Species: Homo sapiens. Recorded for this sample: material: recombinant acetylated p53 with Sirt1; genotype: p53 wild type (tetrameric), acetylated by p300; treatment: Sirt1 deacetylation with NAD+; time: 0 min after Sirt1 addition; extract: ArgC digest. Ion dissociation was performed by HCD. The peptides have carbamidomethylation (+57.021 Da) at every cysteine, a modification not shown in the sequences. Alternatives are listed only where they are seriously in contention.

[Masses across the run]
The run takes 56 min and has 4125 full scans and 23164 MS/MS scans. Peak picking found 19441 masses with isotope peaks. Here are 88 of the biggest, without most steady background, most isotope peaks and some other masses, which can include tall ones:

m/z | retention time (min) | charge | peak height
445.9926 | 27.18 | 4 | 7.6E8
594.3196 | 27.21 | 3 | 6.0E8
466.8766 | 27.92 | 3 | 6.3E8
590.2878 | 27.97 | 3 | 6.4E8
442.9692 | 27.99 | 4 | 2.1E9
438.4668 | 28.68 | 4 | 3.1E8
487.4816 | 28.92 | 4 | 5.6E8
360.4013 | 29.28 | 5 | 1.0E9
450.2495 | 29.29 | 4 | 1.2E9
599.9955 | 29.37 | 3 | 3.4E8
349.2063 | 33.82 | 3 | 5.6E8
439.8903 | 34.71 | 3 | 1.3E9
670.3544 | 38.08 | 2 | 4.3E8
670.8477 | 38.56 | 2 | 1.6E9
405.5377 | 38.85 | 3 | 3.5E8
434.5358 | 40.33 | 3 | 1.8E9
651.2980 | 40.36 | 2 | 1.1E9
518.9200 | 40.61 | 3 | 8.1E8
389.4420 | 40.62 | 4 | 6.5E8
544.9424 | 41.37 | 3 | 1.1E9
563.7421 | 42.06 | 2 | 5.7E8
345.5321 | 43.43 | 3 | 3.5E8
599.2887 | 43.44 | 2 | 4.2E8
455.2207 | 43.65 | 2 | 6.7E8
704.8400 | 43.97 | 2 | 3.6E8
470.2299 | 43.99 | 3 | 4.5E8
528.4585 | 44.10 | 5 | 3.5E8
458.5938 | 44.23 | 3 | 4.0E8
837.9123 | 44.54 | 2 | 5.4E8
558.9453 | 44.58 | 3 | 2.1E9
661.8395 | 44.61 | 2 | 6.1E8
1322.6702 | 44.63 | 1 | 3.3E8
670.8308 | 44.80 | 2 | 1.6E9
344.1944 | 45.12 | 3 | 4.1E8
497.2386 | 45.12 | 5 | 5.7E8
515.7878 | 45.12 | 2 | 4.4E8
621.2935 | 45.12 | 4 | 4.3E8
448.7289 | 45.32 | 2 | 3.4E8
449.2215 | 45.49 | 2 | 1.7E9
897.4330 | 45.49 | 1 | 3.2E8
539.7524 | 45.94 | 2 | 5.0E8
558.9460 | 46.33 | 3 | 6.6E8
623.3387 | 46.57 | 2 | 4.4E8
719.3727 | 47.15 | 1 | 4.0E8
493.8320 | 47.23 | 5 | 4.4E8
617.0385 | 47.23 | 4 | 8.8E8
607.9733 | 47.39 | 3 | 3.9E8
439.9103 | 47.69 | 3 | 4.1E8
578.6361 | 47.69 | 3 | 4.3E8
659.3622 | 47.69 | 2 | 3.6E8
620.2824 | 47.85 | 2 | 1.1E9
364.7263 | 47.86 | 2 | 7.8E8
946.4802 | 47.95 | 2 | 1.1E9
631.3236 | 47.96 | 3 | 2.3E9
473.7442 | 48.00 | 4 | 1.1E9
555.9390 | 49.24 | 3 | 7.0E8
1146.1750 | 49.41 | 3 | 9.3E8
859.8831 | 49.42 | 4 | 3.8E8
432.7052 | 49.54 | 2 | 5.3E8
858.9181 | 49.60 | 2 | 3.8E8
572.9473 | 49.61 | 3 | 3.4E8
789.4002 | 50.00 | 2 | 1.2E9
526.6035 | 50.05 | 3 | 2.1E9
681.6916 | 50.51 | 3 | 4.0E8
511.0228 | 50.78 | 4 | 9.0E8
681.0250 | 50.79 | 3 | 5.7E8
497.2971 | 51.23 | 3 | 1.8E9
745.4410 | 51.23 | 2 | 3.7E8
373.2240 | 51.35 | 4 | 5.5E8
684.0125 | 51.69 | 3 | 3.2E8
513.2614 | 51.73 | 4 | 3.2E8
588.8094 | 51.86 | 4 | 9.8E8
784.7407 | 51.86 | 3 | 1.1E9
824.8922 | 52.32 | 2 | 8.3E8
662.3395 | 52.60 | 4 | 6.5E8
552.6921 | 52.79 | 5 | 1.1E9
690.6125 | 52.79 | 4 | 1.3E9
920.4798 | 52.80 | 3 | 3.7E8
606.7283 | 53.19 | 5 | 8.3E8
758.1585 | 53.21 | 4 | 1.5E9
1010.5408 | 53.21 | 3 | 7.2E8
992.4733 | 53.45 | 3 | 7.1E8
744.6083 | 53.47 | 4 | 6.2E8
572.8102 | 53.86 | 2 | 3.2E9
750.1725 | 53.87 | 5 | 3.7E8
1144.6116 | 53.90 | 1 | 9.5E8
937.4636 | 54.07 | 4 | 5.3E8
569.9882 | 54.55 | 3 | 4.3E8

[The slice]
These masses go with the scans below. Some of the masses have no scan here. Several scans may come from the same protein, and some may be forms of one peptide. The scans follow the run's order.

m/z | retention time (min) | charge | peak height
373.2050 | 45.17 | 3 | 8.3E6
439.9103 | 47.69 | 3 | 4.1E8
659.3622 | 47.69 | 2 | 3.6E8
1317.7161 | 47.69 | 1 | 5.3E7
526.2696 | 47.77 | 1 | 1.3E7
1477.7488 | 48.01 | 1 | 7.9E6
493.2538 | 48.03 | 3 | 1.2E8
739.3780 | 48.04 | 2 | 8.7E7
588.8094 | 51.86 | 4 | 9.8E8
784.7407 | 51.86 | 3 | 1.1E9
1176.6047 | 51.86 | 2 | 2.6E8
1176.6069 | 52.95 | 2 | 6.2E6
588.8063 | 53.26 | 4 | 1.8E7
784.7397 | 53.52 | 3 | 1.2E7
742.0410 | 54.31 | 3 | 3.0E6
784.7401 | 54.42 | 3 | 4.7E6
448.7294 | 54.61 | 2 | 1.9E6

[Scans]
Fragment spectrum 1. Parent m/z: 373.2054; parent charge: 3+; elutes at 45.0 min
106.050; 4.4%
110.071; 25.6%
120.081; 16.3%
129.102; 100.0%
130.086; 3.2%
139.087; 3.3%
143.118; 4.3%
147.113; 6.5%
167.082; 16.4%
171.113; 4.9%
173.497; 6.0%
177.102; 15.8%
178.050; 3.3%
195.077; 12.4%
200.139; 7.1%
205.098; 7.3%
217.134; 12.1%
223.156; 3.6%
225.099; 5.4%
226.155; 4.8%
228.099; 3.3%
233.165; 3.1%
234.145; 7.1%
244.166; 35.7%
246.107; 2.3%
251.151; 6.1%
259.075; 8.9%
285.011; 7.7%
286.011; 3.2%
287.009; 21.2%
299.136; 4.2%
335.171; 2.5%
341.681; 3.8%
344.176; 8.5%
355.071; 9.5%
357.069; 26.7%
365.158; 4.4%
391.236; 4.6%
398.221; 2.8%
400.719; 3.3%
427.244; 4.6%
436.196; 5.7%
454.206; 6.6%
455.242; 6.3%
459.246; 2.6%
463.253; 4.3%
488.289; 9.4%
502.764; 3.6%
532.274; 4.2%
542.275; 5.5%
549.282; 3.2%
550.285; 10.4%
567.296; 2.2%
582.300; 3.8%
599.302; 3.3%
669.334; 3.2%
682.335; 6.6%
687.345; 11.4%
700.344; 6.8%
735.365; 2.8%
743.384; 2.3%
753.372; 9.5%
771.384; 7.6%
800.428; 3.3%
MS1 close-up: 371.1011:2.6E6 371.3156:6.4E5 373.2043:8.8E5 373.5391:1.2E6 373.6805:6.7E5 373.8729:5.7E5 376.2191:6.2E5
Call: LGFLHSGTAKS (confidence 0.99)
From: Cellular tumor antigen p53 (TP53, P04637)
Peak assignments: 110.071 -> imm(H), 120.081 -> imm(F), 687.345 -> y7, 550.285 -> y6, 344.176 -> y7²⁺, 234.145 -> y2, 455.242 -> int(GFLH), 171.113 -> b2, 106.050 -> y1, 143.118 -> a2, 463.253 -> y5, 532.274 -> y6-H2O, 502.764 -> y10²⁺, 800.428 -> y8, 228.099 -> int(SGT-H2O), 400.719 -> y8²⁺, 669.334 -> y7-H2O, 398.221 -> int(FLH), 335.171 -> y7-H2O²⁺, 246.107 -> int(SGT)

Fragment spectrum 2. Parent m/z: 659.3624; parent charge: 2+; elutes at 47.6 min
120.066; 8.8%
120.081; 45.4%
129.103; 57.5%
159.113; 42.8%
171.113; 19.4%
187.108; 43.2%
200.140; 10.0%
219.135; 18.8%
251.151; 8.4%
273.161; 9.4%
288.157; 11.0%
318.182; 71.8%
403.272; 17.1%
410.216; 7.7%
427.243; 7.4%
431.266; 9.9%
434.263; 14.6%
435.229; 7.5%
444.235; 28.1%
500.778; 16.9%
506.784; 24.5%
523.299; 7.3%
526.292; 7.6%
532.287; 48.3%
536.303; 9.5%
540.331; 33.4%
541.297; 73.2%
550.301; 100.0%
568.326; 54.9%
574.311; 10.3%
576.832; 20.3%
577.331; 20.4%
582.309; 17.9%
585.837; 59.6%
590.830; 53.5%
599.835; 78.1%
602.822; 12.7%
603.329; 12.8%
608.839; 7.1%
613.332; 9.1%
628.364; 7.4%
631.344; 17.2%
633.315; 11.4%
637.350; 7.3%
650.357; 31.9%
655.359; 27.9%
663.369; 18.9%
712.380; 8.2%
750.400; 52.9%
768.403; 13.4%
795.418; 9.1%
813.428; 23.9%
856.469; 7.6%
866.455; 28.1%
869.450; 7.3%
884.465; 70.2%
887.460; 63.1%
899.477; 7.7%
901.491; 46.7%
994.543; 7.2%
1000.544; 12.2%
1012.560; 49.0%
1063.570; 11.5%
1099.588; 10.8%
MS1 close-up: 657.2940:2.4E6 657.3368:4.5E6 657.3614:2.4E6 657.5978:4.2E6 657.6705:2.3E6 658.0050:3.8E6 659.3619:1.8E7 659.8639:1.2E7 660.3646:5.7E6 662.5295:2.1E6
Against scan 1, the neutral mass is about 200.12 Da heavier. Recurring here: scan 1's b2. Moved by the same mass, divided by the ion's charge: scan 1's y2 to 434.263 (y4 here), y5 to 663.369 (y7 here), y6 to 750.400 (y8 here), y7 to 887.460 (y9 here), y7²⁺ to 444.235 (y9²⁺ here).
Call: LGFLHSGTAKSVT (confidence 0.99)
From: Cellular tumor antigen p53 (TP53, P04637)
Peak assignments: 550.301 -> b11²⁺, 599.835 -> b12²⁺, 541.297 -> b11-H2O²⁺, 318.182 -> b3, 884.465 -> b9, 887.460 -> y9, 568.326 -> b5, 590.830 -> b12-H2O²⁺, 750.400 -> y8, 1012.560 -> b10, 120.081 -> imm(F), 187.108 -> int(SV), 159.113 -> int(SV-CO), 540.331 -> a5, 650.357 -> parent-H2O²⁺, 444.235 -> y9²⁺, 866.455 -> b9-H2O, 655.359 -> b6, 506.784 -> b10²⁺, 813.428 -> b8, 171.113 -> b2, 663.369 -> y7, 219.135 -> y2, 403.272 -> a4, 500.778 -> y10²⁺, 434.263 -> y4, 603.329 -> y12²⁺ 13C, 602.822 -> y12²⁺, 1000.544 -> y10, 288.157 -> y3-H2O, 1099.588 -> b11, 574.311 -> y11²⁺, 200.140 -> int(AK), 431.266 -> b4, 795.418 -> b8-H2O, 120.066 -> y1, 251.151 -> int(LH), 712.380 -> b7, 856.469 -> a9, 435.229 -> y9-H2O²⁺, 637.350 -> b6-H2O, 869.450 -> y9-H2O, 994.543 -> b10-H2O

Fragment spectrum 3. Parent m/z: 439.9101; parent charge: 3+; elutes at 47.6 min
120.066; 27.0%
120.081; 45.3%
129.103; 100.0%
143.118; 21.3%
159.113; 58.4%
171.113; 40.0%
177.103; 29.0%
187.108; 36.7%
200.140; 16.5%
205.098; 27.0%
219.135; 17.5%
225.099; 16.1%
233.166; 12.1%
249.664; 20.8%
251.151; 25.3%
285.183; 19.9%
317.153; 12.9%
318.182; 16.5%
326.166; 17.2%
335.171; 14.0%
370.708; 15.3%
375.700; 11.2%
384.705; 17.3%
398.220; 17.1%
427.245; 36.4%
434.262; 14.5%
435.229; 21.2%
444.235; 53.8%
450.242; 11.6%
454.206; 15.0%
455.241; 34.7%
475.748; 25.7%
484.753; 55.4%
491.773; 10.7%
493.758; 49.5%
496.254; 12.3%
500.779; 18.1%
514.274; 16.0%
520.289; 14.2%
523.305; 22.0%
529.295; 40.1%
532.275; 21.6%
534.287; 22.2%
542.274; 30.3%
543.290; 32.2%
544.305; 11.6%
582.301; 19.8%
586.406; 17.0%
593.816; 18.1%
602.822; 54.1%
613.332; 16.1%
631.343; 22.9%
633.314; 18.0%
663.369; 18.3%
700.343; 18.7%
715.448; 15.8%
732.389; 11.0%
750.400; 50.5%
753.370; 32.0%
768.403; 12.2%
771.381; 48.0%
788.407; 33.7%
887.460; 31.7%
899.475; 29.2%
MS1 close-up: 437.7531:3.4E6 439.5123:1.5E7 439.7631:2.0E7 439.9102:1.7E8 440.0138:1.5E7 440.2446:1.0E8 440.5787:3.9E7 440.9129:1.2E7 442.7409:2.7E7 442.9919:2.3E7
The same neutral mass as scan 2, in a different charge state and at about the same time. The peaks in common include scan 2's y2, y4, y7, y8, y9, y9²⁺, y10²⁺ and y12²⁺.
Call: LGFLHSGTAKSVT (confidence 0.99)
From: Cellular tumor antigen p53 (TP53, P04637)
Peak assignments: 602.822 -> y12²⁺, 444.235 -> y9²⁺, 750.400 -> y8, 120.081 -> imm(F), 171.113 -> b2, 455.241 -> int(GFLH), 887.460 -> y9, 120.066 -> y1, 143.118 -> a2, 435.229 -> y9-H2O²⁺, 663.369 -> y7, 500.779 -> y10²⁺, 593.816 -> y12-H2O²⁺, 219.135 -> y2, 398.220 -> int(FLH), 318.182 -> b3, 434.262 -> y4, 375.700 -> y8²⁺, 732.389 -> y8-H2O, 491.773 -> y10-H2O²⁺

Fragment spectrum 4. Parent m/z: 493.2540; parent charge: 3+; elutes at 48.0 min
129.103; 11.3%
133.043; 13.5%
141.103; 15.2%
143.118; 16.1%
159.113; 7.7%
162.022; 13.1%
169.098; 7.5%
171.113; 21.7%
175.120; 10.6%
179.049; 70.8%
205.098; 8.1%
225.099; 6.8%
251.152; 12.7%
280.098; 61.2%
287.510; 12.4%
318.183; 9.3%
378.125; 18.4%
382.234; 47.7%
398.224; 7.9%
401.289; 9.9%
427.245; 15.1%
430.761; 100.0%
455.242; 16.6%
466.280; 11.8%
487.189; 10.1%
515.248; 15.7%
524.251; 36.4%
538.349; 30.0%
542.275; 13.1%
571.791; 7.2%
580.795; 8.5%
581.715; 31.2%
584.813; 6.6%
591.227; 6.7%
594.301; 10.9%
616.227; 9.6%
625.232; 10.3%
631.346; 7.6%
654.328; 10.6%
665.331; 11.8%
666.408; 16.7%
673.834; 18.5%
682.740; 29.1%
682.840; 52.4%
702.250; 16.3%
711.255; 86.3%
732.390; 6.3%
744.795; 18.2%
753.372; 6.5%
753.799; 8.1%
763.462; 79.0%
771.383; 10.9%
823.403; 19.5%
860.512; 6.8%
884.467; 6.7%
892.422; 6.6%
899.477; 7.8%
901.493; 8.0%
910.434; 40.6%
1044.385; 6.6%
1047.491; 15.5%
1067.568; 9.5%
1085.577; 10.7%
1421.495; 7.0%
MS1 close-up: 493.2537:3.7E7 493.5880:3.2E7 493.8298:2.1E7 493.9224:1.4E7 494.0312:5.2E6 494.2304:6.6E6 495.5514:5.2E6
Compared with scan 2, the neutral mass is about 160.03 Da heavier. The peaks in common include scan 2's b2, b3 and b9. Shifted by that mass: scan 2's y1 to 280.098 (y2 here), y4 to 594.301 (y5 here), y7 to 823.403 (y8 here), y8 to 910.434 (y9 here), y9 to 1047.491 (y10 here).
Call: LGFLHSGTAKSVTC (confidence 0.99)
From: Cellular tumor antigen p53 (TP53, P04637)
Peak assignments: 179.049 -> y1, 280.098 -> y2, 682.840 -> y13²⁺, 910.434 -> y9, 524.251 -> y10²⁺, 171.113 -> b2, 823.403 -> y8, 673.834 -> y13-H2O²⁺, 455.242 -> int(GFLH), 143.118 -> a2, 515.248 -> y10-H2O²⁺, 1047.491 -> y10, 133.043 -> imm(C(cam)), 665.331 -> y6, 594.301 -> y5, 654.328 -> y12²⁺, 318.183 -> b3, 580.795 -> y11²⁺, 398.224 -> int(FLH), 571.791 -> y11-H2O²⁺, 884.467 -> b9, 892.422 -> y9-H2O

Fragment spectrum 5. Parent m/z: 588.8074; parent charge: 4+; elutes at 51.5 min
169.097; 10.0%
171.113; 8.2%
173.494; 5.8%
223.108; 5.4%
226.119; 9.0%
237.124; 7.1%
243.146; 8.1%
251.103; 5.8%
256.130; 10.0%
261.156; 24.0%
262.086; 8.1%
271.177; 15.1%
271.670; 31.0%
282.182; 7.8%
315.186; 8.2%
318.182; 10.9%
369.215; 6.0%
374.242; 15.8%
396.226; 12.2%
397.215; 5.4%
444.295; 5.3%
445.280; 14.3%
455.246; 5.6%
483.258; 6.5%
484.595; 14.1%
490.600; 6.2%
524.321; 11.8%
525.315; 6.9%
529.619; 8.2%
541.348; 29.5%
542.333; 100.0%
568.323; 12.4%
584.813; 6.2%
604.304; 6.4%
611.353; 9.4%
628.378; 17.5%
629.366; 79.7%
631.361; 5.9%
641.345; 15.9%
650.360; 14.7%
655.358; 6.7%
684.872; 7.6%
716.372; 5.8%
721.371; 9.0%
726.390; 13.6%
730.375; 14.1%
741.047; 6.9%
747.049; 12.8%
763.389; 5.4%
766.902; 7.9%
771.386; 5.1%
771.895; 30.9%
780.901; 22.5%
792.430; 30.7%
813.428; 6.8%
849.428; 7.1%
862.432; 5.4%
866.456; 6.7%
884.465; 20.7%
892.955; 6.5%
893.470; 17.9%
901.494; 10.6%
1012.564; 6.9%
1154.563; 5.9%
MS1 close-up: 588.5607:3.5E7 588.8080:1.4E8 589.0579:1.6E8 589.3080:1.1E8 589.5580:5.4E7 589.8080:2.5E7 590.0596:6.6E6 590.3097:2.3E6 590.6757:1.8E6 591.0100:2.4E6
Against scan 4, this peptide measures about 874.46 Da heavier. Recurring here: scan 4's b2, b3 and b9. Shifted by that mass: that scan's y2 to 1154.563 (y10 here).
Call: LGFLHSGTAKSVTCTYSPALNK (confidence 0.99)
From: Cellular tumor antigen p53 (TP53, P04637)
Peak assignments: 542.333 -> y5, 629.366 -> y6, 271.670 -> y5²⁺, 771.895 -> b15-H2O²⁺, 792.430 -> y7, 261.156 -> y2, 780.901 -> b15²⁺, 884.465 -> b9, 893.470 -> y8, 374.242 -> y3, 650.360 -> b13²⁺, 445.280 -> y4, 730.375 -> b14²⁺, 747.049 -> y21³⁺, 568.323 -> b5, 396.226 -> int(PALN), 318.182 -> b3, 169.097 -> int(PA), 256.130 -> int(SPA), 611.353 -> y6-H2O, 721.371 -> b14-H2O²⁺, 171.113 -> b2, 315.186 -> y6²⁺, 262.086 -> int(TC), 243.146 -> y2-H2O, 282.182 -> int(PAL), 849.428 -> y16²⁺, 1012.564 -> b10, 813.428 -> b8, 655.358 -> b6, 866.456 -> b9-H2O, 892.955 -> y17²⁺, 604.304 -> b17³⁺, 369.215 -> int(SPAL), 1154.563 -> y10, 251.103 -> int(YS), 455.246 -> int(GFLH), 862.432 -> b16²⁺, 223.108 -> int(YS-CO)

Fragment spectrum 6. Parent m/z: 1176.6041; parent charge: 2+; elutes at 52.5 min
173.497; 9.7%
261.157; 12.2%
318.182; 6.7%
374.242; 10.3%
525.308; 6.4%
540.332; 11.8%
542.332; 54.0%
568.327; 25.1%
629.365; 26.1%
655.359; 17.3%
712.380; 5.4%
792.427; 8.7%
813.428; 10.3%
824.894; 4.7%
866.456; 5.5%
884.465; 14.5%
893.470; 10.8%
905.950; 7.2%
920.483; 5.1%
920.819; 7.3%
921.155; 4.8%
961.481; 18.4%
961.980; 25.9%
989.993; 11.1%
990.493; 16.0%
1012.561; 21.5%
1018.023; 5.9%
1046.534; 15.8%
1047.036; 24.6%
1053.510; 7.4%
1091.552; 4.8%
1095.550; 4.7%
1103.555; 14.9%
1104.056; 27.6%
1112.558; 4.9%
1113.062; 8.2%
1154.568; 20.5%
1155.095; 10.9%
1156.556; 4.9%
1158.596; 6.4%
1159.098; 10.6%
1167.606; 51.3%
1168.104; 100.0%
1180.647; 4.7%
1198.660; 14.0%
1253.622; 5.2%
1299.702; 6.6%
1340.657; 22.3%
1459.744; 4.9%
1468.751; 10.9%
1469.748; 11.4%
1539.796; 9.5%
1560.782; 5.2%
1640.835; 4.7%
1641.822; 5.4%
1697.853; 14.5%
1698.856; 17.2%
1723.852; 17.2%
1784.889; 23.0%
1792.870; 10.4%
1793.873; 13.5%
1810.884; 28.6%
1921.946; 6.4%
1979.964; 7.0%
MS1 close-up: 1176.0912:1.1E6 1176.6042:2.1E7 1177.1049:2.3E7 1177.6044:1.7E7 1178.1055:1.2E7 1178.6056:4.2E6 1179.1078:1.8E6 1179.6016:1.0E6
Same neutral mass as scan 5, at another charge. The peaks in common include that scan's b9, b10, y2, y3, y5, y6, y7 and y8.
Call: LGFLHSGTAKSVTCTYSPALNK (confidence 0.99)
From: Cellular tumor antigen p53 (TP53, P04637)
Peak assignments: 1168.104 -> parent-NH3²⁺, 542.332 -> y5, 1167.606 -> parent-H2O²⁺, 1810.884 -> b17, 1104.056 -> b21²⁺ 13C, 629.365 -> y6, 961.980 -> y18²⁺ 13C, 568.327 -> b5, 1047.036 -> b20²⁺ 13C, 1784.889 -> y17, 1340.657 -> y12, 1012.561 -> b10, 961.481 -> y18²⁺, 655.359 -> b6, 1698.856 -> y16 13C, 1723.852 -> b16, 990.493 -> b19²⁺ 13C, 1046.534 -> b20²⁺, 1103.555 -> b21²⁺, 884.465 -> b9, 1697.853 -> y16, 1198.660 -> b12, 1793.873 -> b17-NH3, 261.157 -> y2, 540.332 -> a5, 1469.748 -> y13 13C, 989.993 -> b19²⁺, 1468.751 -> y13, 893.470 -> y8, 1792.870 -> b17-H2O, 813.428 -> b8, 374.242 -> y3, 1539.796 -> y14, 792.427 -> y7, 1053.510 -> y9, 905.950 -> b17²⁺, 318.182 -> b3, 1299.702 -> b13, 525.308 -> y5-NH3, 1921.946 -> y18, 1018.023 -> y19²⁺, 866.456 -> b9-H2O, 712.380 -> b7, 1560.782 -> b15, 1253.622 -> y11, 1459.744 -> b14, 1091.552 -> y20²⁺, 1180.647 -> b12-H2O, 1640.835 -> y15

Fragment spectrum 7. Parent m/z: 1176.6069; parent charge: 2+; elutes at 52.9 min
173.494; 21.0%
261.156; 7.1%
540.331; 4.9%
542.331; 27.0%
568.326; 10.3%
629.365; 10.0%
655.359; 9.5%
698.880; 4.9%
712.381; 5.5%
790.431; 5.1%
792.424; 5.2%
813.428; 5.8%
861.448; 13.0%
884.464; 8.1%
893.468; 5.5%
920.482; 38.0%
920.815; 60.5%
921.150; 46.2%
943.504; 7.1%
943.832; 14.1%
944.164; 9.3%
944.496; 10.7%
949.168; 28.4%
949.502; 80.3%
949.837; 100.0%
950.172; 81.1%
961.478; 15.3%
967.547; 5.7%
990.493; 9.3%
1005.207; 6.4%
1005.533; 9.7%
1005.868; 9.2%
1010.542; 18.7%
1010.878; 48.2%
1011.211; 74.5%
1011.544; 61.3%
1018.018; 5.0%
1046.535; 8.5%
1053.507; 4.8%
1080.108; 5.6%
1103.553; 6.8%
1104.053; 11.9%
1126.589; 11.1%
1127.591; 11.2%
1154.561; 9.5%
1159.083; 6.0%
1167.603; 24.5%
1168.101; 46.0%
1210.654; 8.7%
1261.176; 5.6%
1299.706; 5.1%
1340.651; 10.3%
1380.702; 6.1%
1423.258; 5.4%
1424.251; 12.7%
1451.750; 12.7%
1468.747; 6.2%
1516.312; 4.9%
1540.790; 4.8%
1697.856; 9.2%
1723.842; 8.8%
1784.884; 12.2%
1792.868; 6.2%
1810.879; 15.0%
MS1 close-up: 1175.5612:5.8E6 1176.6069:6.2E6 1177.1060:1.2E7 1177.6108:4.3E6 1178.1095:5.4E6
Same neutral mass as scan 5, in a different charge state. Shared peaks include scan 5's b8, b9, y2, y5, y6, y7, y8 and y10.
Call: LGFLHSGTAKSVTCTYSPALNK (confidence 0.99)
From: Cellular tumor antigen p53 (TP53, P04637)
Peak assignments: 1168.101 -> parent-NH3²⁺, 542.331 -> y5, 1167.603 -> parent-H2O²⁺, 961.478 -> y18²⁺, 1810.879 -> b17, 1784.884 -> y17, 1104.053 -> b21²⁺ 13C, 568.326 -> b5, 1340.651 -> y12, 629.365 -> y6, 655.359 -> b6, 1154.561 -> y10, 1697.856 -> y16, 1723.842 -> b16, 1046.535 -> b20²⁺, 884.464 -> b9, 261.156 -> y2, 1103.553 -> b21²⁺, 1792.868 -> b17-H2O, 1468.747 -> y13, 813.428 -> b8, 893.468 -> y8, 712.381 -> b7, 792.424 -> y7, 1299.706 -> b13, 1018.018 -> y19²⁺, 540.331 -> a5, 1053.507 -> y9

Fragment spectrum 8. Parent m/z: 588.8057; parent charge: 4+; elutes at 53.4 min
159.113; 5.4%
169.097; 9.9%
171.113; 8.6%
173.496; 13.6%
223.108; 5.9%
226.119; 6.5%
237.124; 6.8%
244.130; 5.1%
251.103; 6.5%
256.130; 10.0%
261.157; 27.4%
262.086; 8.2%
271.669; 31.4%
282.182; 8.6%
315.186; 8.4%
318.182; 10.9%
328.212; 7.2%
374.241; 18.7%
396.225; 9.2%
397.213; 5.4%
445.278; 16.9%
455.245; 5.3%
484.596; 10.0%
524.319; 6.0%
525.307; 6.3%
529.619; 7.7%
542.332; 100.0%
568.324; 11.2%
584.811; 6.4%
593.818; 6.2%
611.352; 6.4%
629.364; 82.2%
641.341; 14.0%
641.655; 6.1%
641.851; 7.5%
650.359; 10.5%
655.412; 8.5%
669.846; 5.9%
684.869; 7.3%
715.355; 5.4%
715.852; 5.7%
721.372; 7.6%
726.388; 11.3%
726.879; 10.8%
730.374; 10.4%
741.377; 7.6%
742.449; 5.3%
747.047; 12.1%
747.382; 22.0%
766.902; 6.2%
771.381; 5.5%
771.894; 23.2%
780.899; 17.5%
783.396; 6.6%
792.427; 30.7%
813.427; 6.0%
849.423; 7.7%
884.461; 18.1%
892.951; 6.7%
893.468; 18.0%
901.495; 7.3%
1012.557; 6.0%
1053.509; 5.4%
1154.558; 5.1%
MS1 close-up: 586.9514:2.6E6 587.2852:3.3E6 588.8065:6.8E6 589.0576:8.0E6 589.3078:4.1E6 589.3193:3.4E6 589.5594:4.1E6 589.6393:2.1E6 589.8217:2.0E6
The same neutral mass as scan 6, in a different charge state. The peaks in common include that scan's b10, y2, y3, y5, y6, y7, y8 and y9.
Call: LGFLHSGTAKSVTCTYSPALNK (confidence 0.99)
From: Cellular tumor antigen p53 (TP53, P04637)
Peak assignments: 542.332 -> y5, 629.364 -> y6, 271.669 -> y5²⁺, 792.427 -> y7, 261.157 -> y2, 771.894 -> b15-H2O²⁺, 747.382 -> y21³⁺ 13C, 374.241 -> y3, 884.461 -> b9, 893.468 -> y8, 780.899 -> b15²⁺, 445.278 -> y4, 747.047 -> y21³⁺, 568.324 -> b5, 318.182 -> b3, 650.359 -> b13²⁺, 730.374 -> b14²⁺, 256.130 -> int(SPA), 169.097 -> int(PA), 396.225 -> int(PALN), 171.113 -> b2, 282.182 -> int(PAL), 315.186 -> y6²⁺, 262.086 -> int(TC), 721.372 -> b14-H2O²⁺, 641.851 -> b13-NH3²⁺, 892.951 -> y17²⁺, 251.103 -> int(YS), 611.352 -> y6-H2O, 525.307 -> y5-NH3, 1012.557 -> b10, 813.427 -> b8, 223.108 -> int(YS-CO), 1053.509 -> y9, 455.245 -> int(GFLH), 244.130 -> y2-NH3, 1154.558 -> y10

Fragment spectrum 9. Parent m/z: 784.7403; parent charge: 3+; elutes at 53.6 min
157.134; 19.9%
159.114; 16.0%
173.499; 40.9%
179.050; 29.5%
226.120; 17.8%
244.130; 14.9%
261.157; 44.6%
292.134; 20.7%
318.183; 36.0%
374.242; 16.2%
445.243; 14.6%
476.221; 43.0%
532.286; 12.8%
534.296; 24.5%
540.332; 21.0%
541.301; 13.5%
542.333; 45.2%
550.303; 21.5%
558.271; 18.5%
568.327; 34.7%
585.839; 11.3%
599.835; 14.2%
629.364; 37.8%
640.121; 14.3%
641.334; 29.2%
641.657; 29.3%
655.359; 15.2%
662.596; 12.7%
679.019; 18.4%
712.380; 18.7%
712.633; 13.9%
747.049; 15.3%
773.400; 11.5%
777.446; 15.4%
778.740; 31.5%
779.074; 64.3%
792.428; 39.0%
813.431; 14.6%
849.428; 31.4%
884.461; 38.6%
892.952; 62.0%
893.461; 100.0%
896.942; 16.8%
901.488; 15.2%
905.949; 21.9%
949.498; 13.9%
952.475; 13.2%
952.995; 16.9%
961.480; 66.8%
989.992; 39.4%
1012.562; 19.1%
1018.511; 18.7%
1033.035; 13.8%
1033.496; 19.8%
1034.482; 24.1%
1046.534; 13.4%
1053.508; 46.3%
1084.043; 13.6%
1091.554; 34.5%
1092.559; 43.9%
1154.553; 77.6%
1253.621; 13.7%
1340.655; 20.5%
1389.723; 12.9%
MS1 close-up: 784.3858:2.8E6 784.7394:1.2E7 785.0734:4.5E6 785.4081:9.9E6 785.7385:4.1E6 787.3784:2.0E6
Same neutral mass as scan 7, in a different charge state. Shared peaks include scan 7's y2, y5, y6, y7, y9, y10, y12 and y18²⁺.
Call: LGFLHSGTAKSVTCTYSPALNK (confidence 0.99)
From: Cellular tumor antigen p53 (TP53, P04637)
Peak assignments: 893.461 -> y17²⁺ 13C, 1154.553 -> y10, 961.480 -> y18²⁺, 779.074 -> parent-NH3³⁺, 892.952 -> y17²⁺, 1053.508 -> y9, 542.333 -> y5, 261.157 -> y2, 989.992 -> b19²⁺, 792.428 -> y7, 884.461 -> b9, 629.364 -> y6, 318.183 -> b3, 568.327 -> b5, 1091.554 -> y20²⁺, 778.740 -> parent-H2O³⁺, 849.428 -> y16²⁺, 905.949 -> b17²⁺, 550.303 -> b11²⁺, 540.332 -> a5, 1340.655 -> y12, 1012.562 -> b10, 712.380 -> b7, 679.019 -> y19³⁺, 896.942 -> b17-H2O²⁺, 374.242 -> y3, 747.049 -> y21³⁺, 655.359 -> b6, 244.130 -> y2-NH3, 813.431 -> b8, 599.835 -> b12²⁺, 1253.621 -> y11, 541.301 -> b11-H2O²⁺, 1046.534 -> b20²⁺, 952.475 -> y18-H2O²⁺

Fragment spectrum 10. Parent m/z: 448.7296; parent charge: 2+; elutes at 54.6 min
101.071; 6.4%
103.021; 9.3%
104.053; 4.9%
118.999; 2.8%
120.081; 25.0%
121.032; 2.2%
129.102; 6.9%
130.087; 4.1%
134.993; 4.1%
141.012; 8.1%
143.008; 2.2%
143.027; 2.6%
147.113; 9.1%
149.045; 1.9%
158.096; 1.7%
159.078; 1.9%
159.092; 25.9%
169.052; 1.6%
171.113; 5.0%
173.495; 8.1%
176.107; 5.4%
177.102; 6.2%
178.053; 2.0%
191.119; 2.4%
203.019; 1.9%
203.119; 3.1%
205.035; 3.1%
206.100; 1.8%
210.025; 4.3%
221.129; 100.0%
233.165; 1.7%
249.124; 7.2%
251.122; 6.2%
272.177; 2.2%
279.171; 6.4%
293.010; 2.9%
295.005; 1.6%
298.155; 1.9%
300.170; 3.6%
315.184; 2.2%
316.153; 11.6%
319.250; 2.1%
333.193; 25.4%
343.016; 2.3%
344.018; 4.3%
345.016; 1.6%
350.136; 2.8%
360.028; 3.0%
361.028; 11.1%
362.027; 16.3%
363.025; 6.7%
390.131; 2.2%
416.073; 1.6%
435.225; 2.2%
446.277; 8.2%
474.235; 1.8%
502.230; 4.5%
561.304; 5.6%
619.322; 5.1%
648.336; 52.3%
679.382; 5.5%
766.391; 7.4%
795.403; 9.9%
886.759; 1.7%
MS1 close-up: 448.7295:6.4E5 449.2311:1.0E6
Call: TFSDLWK (confidence 0.99)
From: Cellular tumor antigen p53 (TP53, P04637)
Peak assignments: 221.129 -> a2, 648.336 -> y5, 159.092 -> imm(W), 333.193 -> y2, 120.081 -> imm(F), 316.153 -> int(SDL), 795.403 -> y6, 147.113 -> y1, 446.277 -> y3, 249.124 -> b2, 129.102 -> y1-H2O, 561.304 -> y4, 502.230 -> int(SDLW), 130.087 -> y1-NH3, 300.170 -> int(LW), 350.136 -> int(FSD), 315.184 -> y2-H2O, 272.177 -> int(LW-CO)

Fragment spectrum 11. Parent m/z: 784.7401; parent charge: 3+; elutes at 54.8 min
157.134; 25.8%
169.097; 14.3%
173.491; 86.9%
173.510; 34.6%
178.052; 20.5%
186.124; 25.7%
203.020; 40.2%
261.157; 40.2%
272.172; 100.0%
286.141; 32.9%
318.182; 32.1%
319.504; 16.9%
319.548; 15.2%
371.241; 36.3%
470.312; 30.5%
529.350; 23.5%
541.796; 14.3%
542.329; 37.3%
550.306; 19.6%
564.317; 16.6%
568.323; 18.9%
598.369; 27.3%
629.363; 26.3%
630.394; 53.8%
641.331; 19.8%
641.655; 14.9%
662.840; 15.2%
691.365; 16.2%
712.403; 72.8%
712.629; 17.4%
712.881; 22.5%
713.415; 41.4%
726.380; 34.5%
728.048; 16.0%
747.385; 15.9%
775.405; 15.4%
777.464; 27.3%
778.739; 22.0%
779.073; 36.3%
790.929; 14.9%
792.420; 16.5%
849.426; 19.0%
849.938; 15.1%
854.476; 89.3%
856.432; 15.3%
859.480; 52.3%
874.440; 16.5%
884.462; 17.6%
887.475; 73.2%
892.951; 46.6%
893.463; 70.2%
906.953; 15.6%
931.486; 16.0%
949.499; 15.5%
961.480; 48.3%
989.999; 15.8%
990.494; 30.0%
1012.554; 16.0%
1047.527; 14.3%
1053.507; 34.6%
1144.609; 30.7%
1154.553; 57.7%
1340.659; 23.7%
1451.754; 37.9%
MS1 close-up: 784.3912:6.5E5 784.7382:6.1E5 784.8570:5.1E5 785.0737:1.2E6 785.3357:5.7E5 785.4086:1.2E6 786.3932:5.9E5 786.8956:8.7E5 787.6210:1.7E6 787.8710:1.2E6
Same precursor as scan 9. Recurring here: that scan's y6, y7, y9, y10, y12, y16²⁺, y17²⁺ and y18²⁺.
Call: LGFLHSGTAKSVTCTYSPALNK (confidence 0.99)
From: Cellular tumor antigen p53 (TP53, P04637)
Peak assignments: 893.463 -> y8, 1154.553 -> y10, 961.480 -> y18²⁺, 892.951 -> y17²⁺, 261.157 -> y2, 542.329 -> y5, 779.073 -> parent-NH3³⁺, 1053.507 -> y9, 318.182 -> b3, 990.494 -> b19²⁺ 13C, 629.363 -> y6, 1340.659 -> y12, 778.739 -> parent-H2O³⁺, 550.306 -> b11²⁺, 849.426 -> y16²⁺, 568.323 -> b5, 884.462 -> b9, 792.420 -> y7, 1012.554 -> b10, 989.999 -> b19²⁺, 775.405 -> y7-NH3

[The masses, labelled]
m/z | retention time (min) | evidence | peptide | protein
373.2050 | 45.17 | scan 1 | LGFLHSGTAKS | TP53
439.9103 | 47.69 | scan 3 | LGFLHSGTAKSVT | TP53
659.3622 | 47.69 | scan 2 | LGFLHSGTAKSVT | TP53
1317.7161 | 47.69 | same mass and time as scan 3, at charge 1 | LGFLHSGTAKSVT | TP53
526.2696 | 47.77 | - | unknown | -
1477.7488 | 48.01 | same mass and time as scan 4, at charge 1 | LGFLHSGTAKSVTC | TP53
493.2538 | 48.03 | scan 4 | LGFLHSGTAKSVTC | TP53
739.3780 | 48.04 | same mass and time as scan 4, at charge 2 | LGFLHSGTAKSVTC | TP53
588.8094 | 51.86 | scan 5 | LGFLHSGTAKSVTCTYSPALNK | TP53
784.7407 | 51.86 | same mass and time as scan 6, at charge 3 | LGFLHSGTAKSVTCTYSPALNK | TP53
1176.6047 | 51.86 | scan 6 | LGFLHSGTAKSVTCTYSPALNK | TP53
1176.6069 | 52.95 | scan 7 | LGFLHSGTAKSVTCTYSPALNK | TP53
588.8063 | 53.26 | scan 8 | LGFLHSGTAKSVTCTYSPALNK | TP53
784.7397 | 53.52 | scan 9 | LGFLHSGTAKSVTCTYSPALNK | TP53
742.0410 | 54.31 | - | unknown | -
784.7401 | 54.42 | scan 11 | LGFLHSGTAKSVTCTYSPALNK | TP53
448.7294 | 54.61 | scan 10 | TFSDLWK | TP53

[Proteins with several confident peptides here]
- Scans 1, 2, 3, 4, 5, 6, 7, 8, 9, 10 and 11: 5 peptides of Cellular tumor antigen p53 (TP53, P04637). These scans cover residues 18-24 and 111-132 of its 393 residues.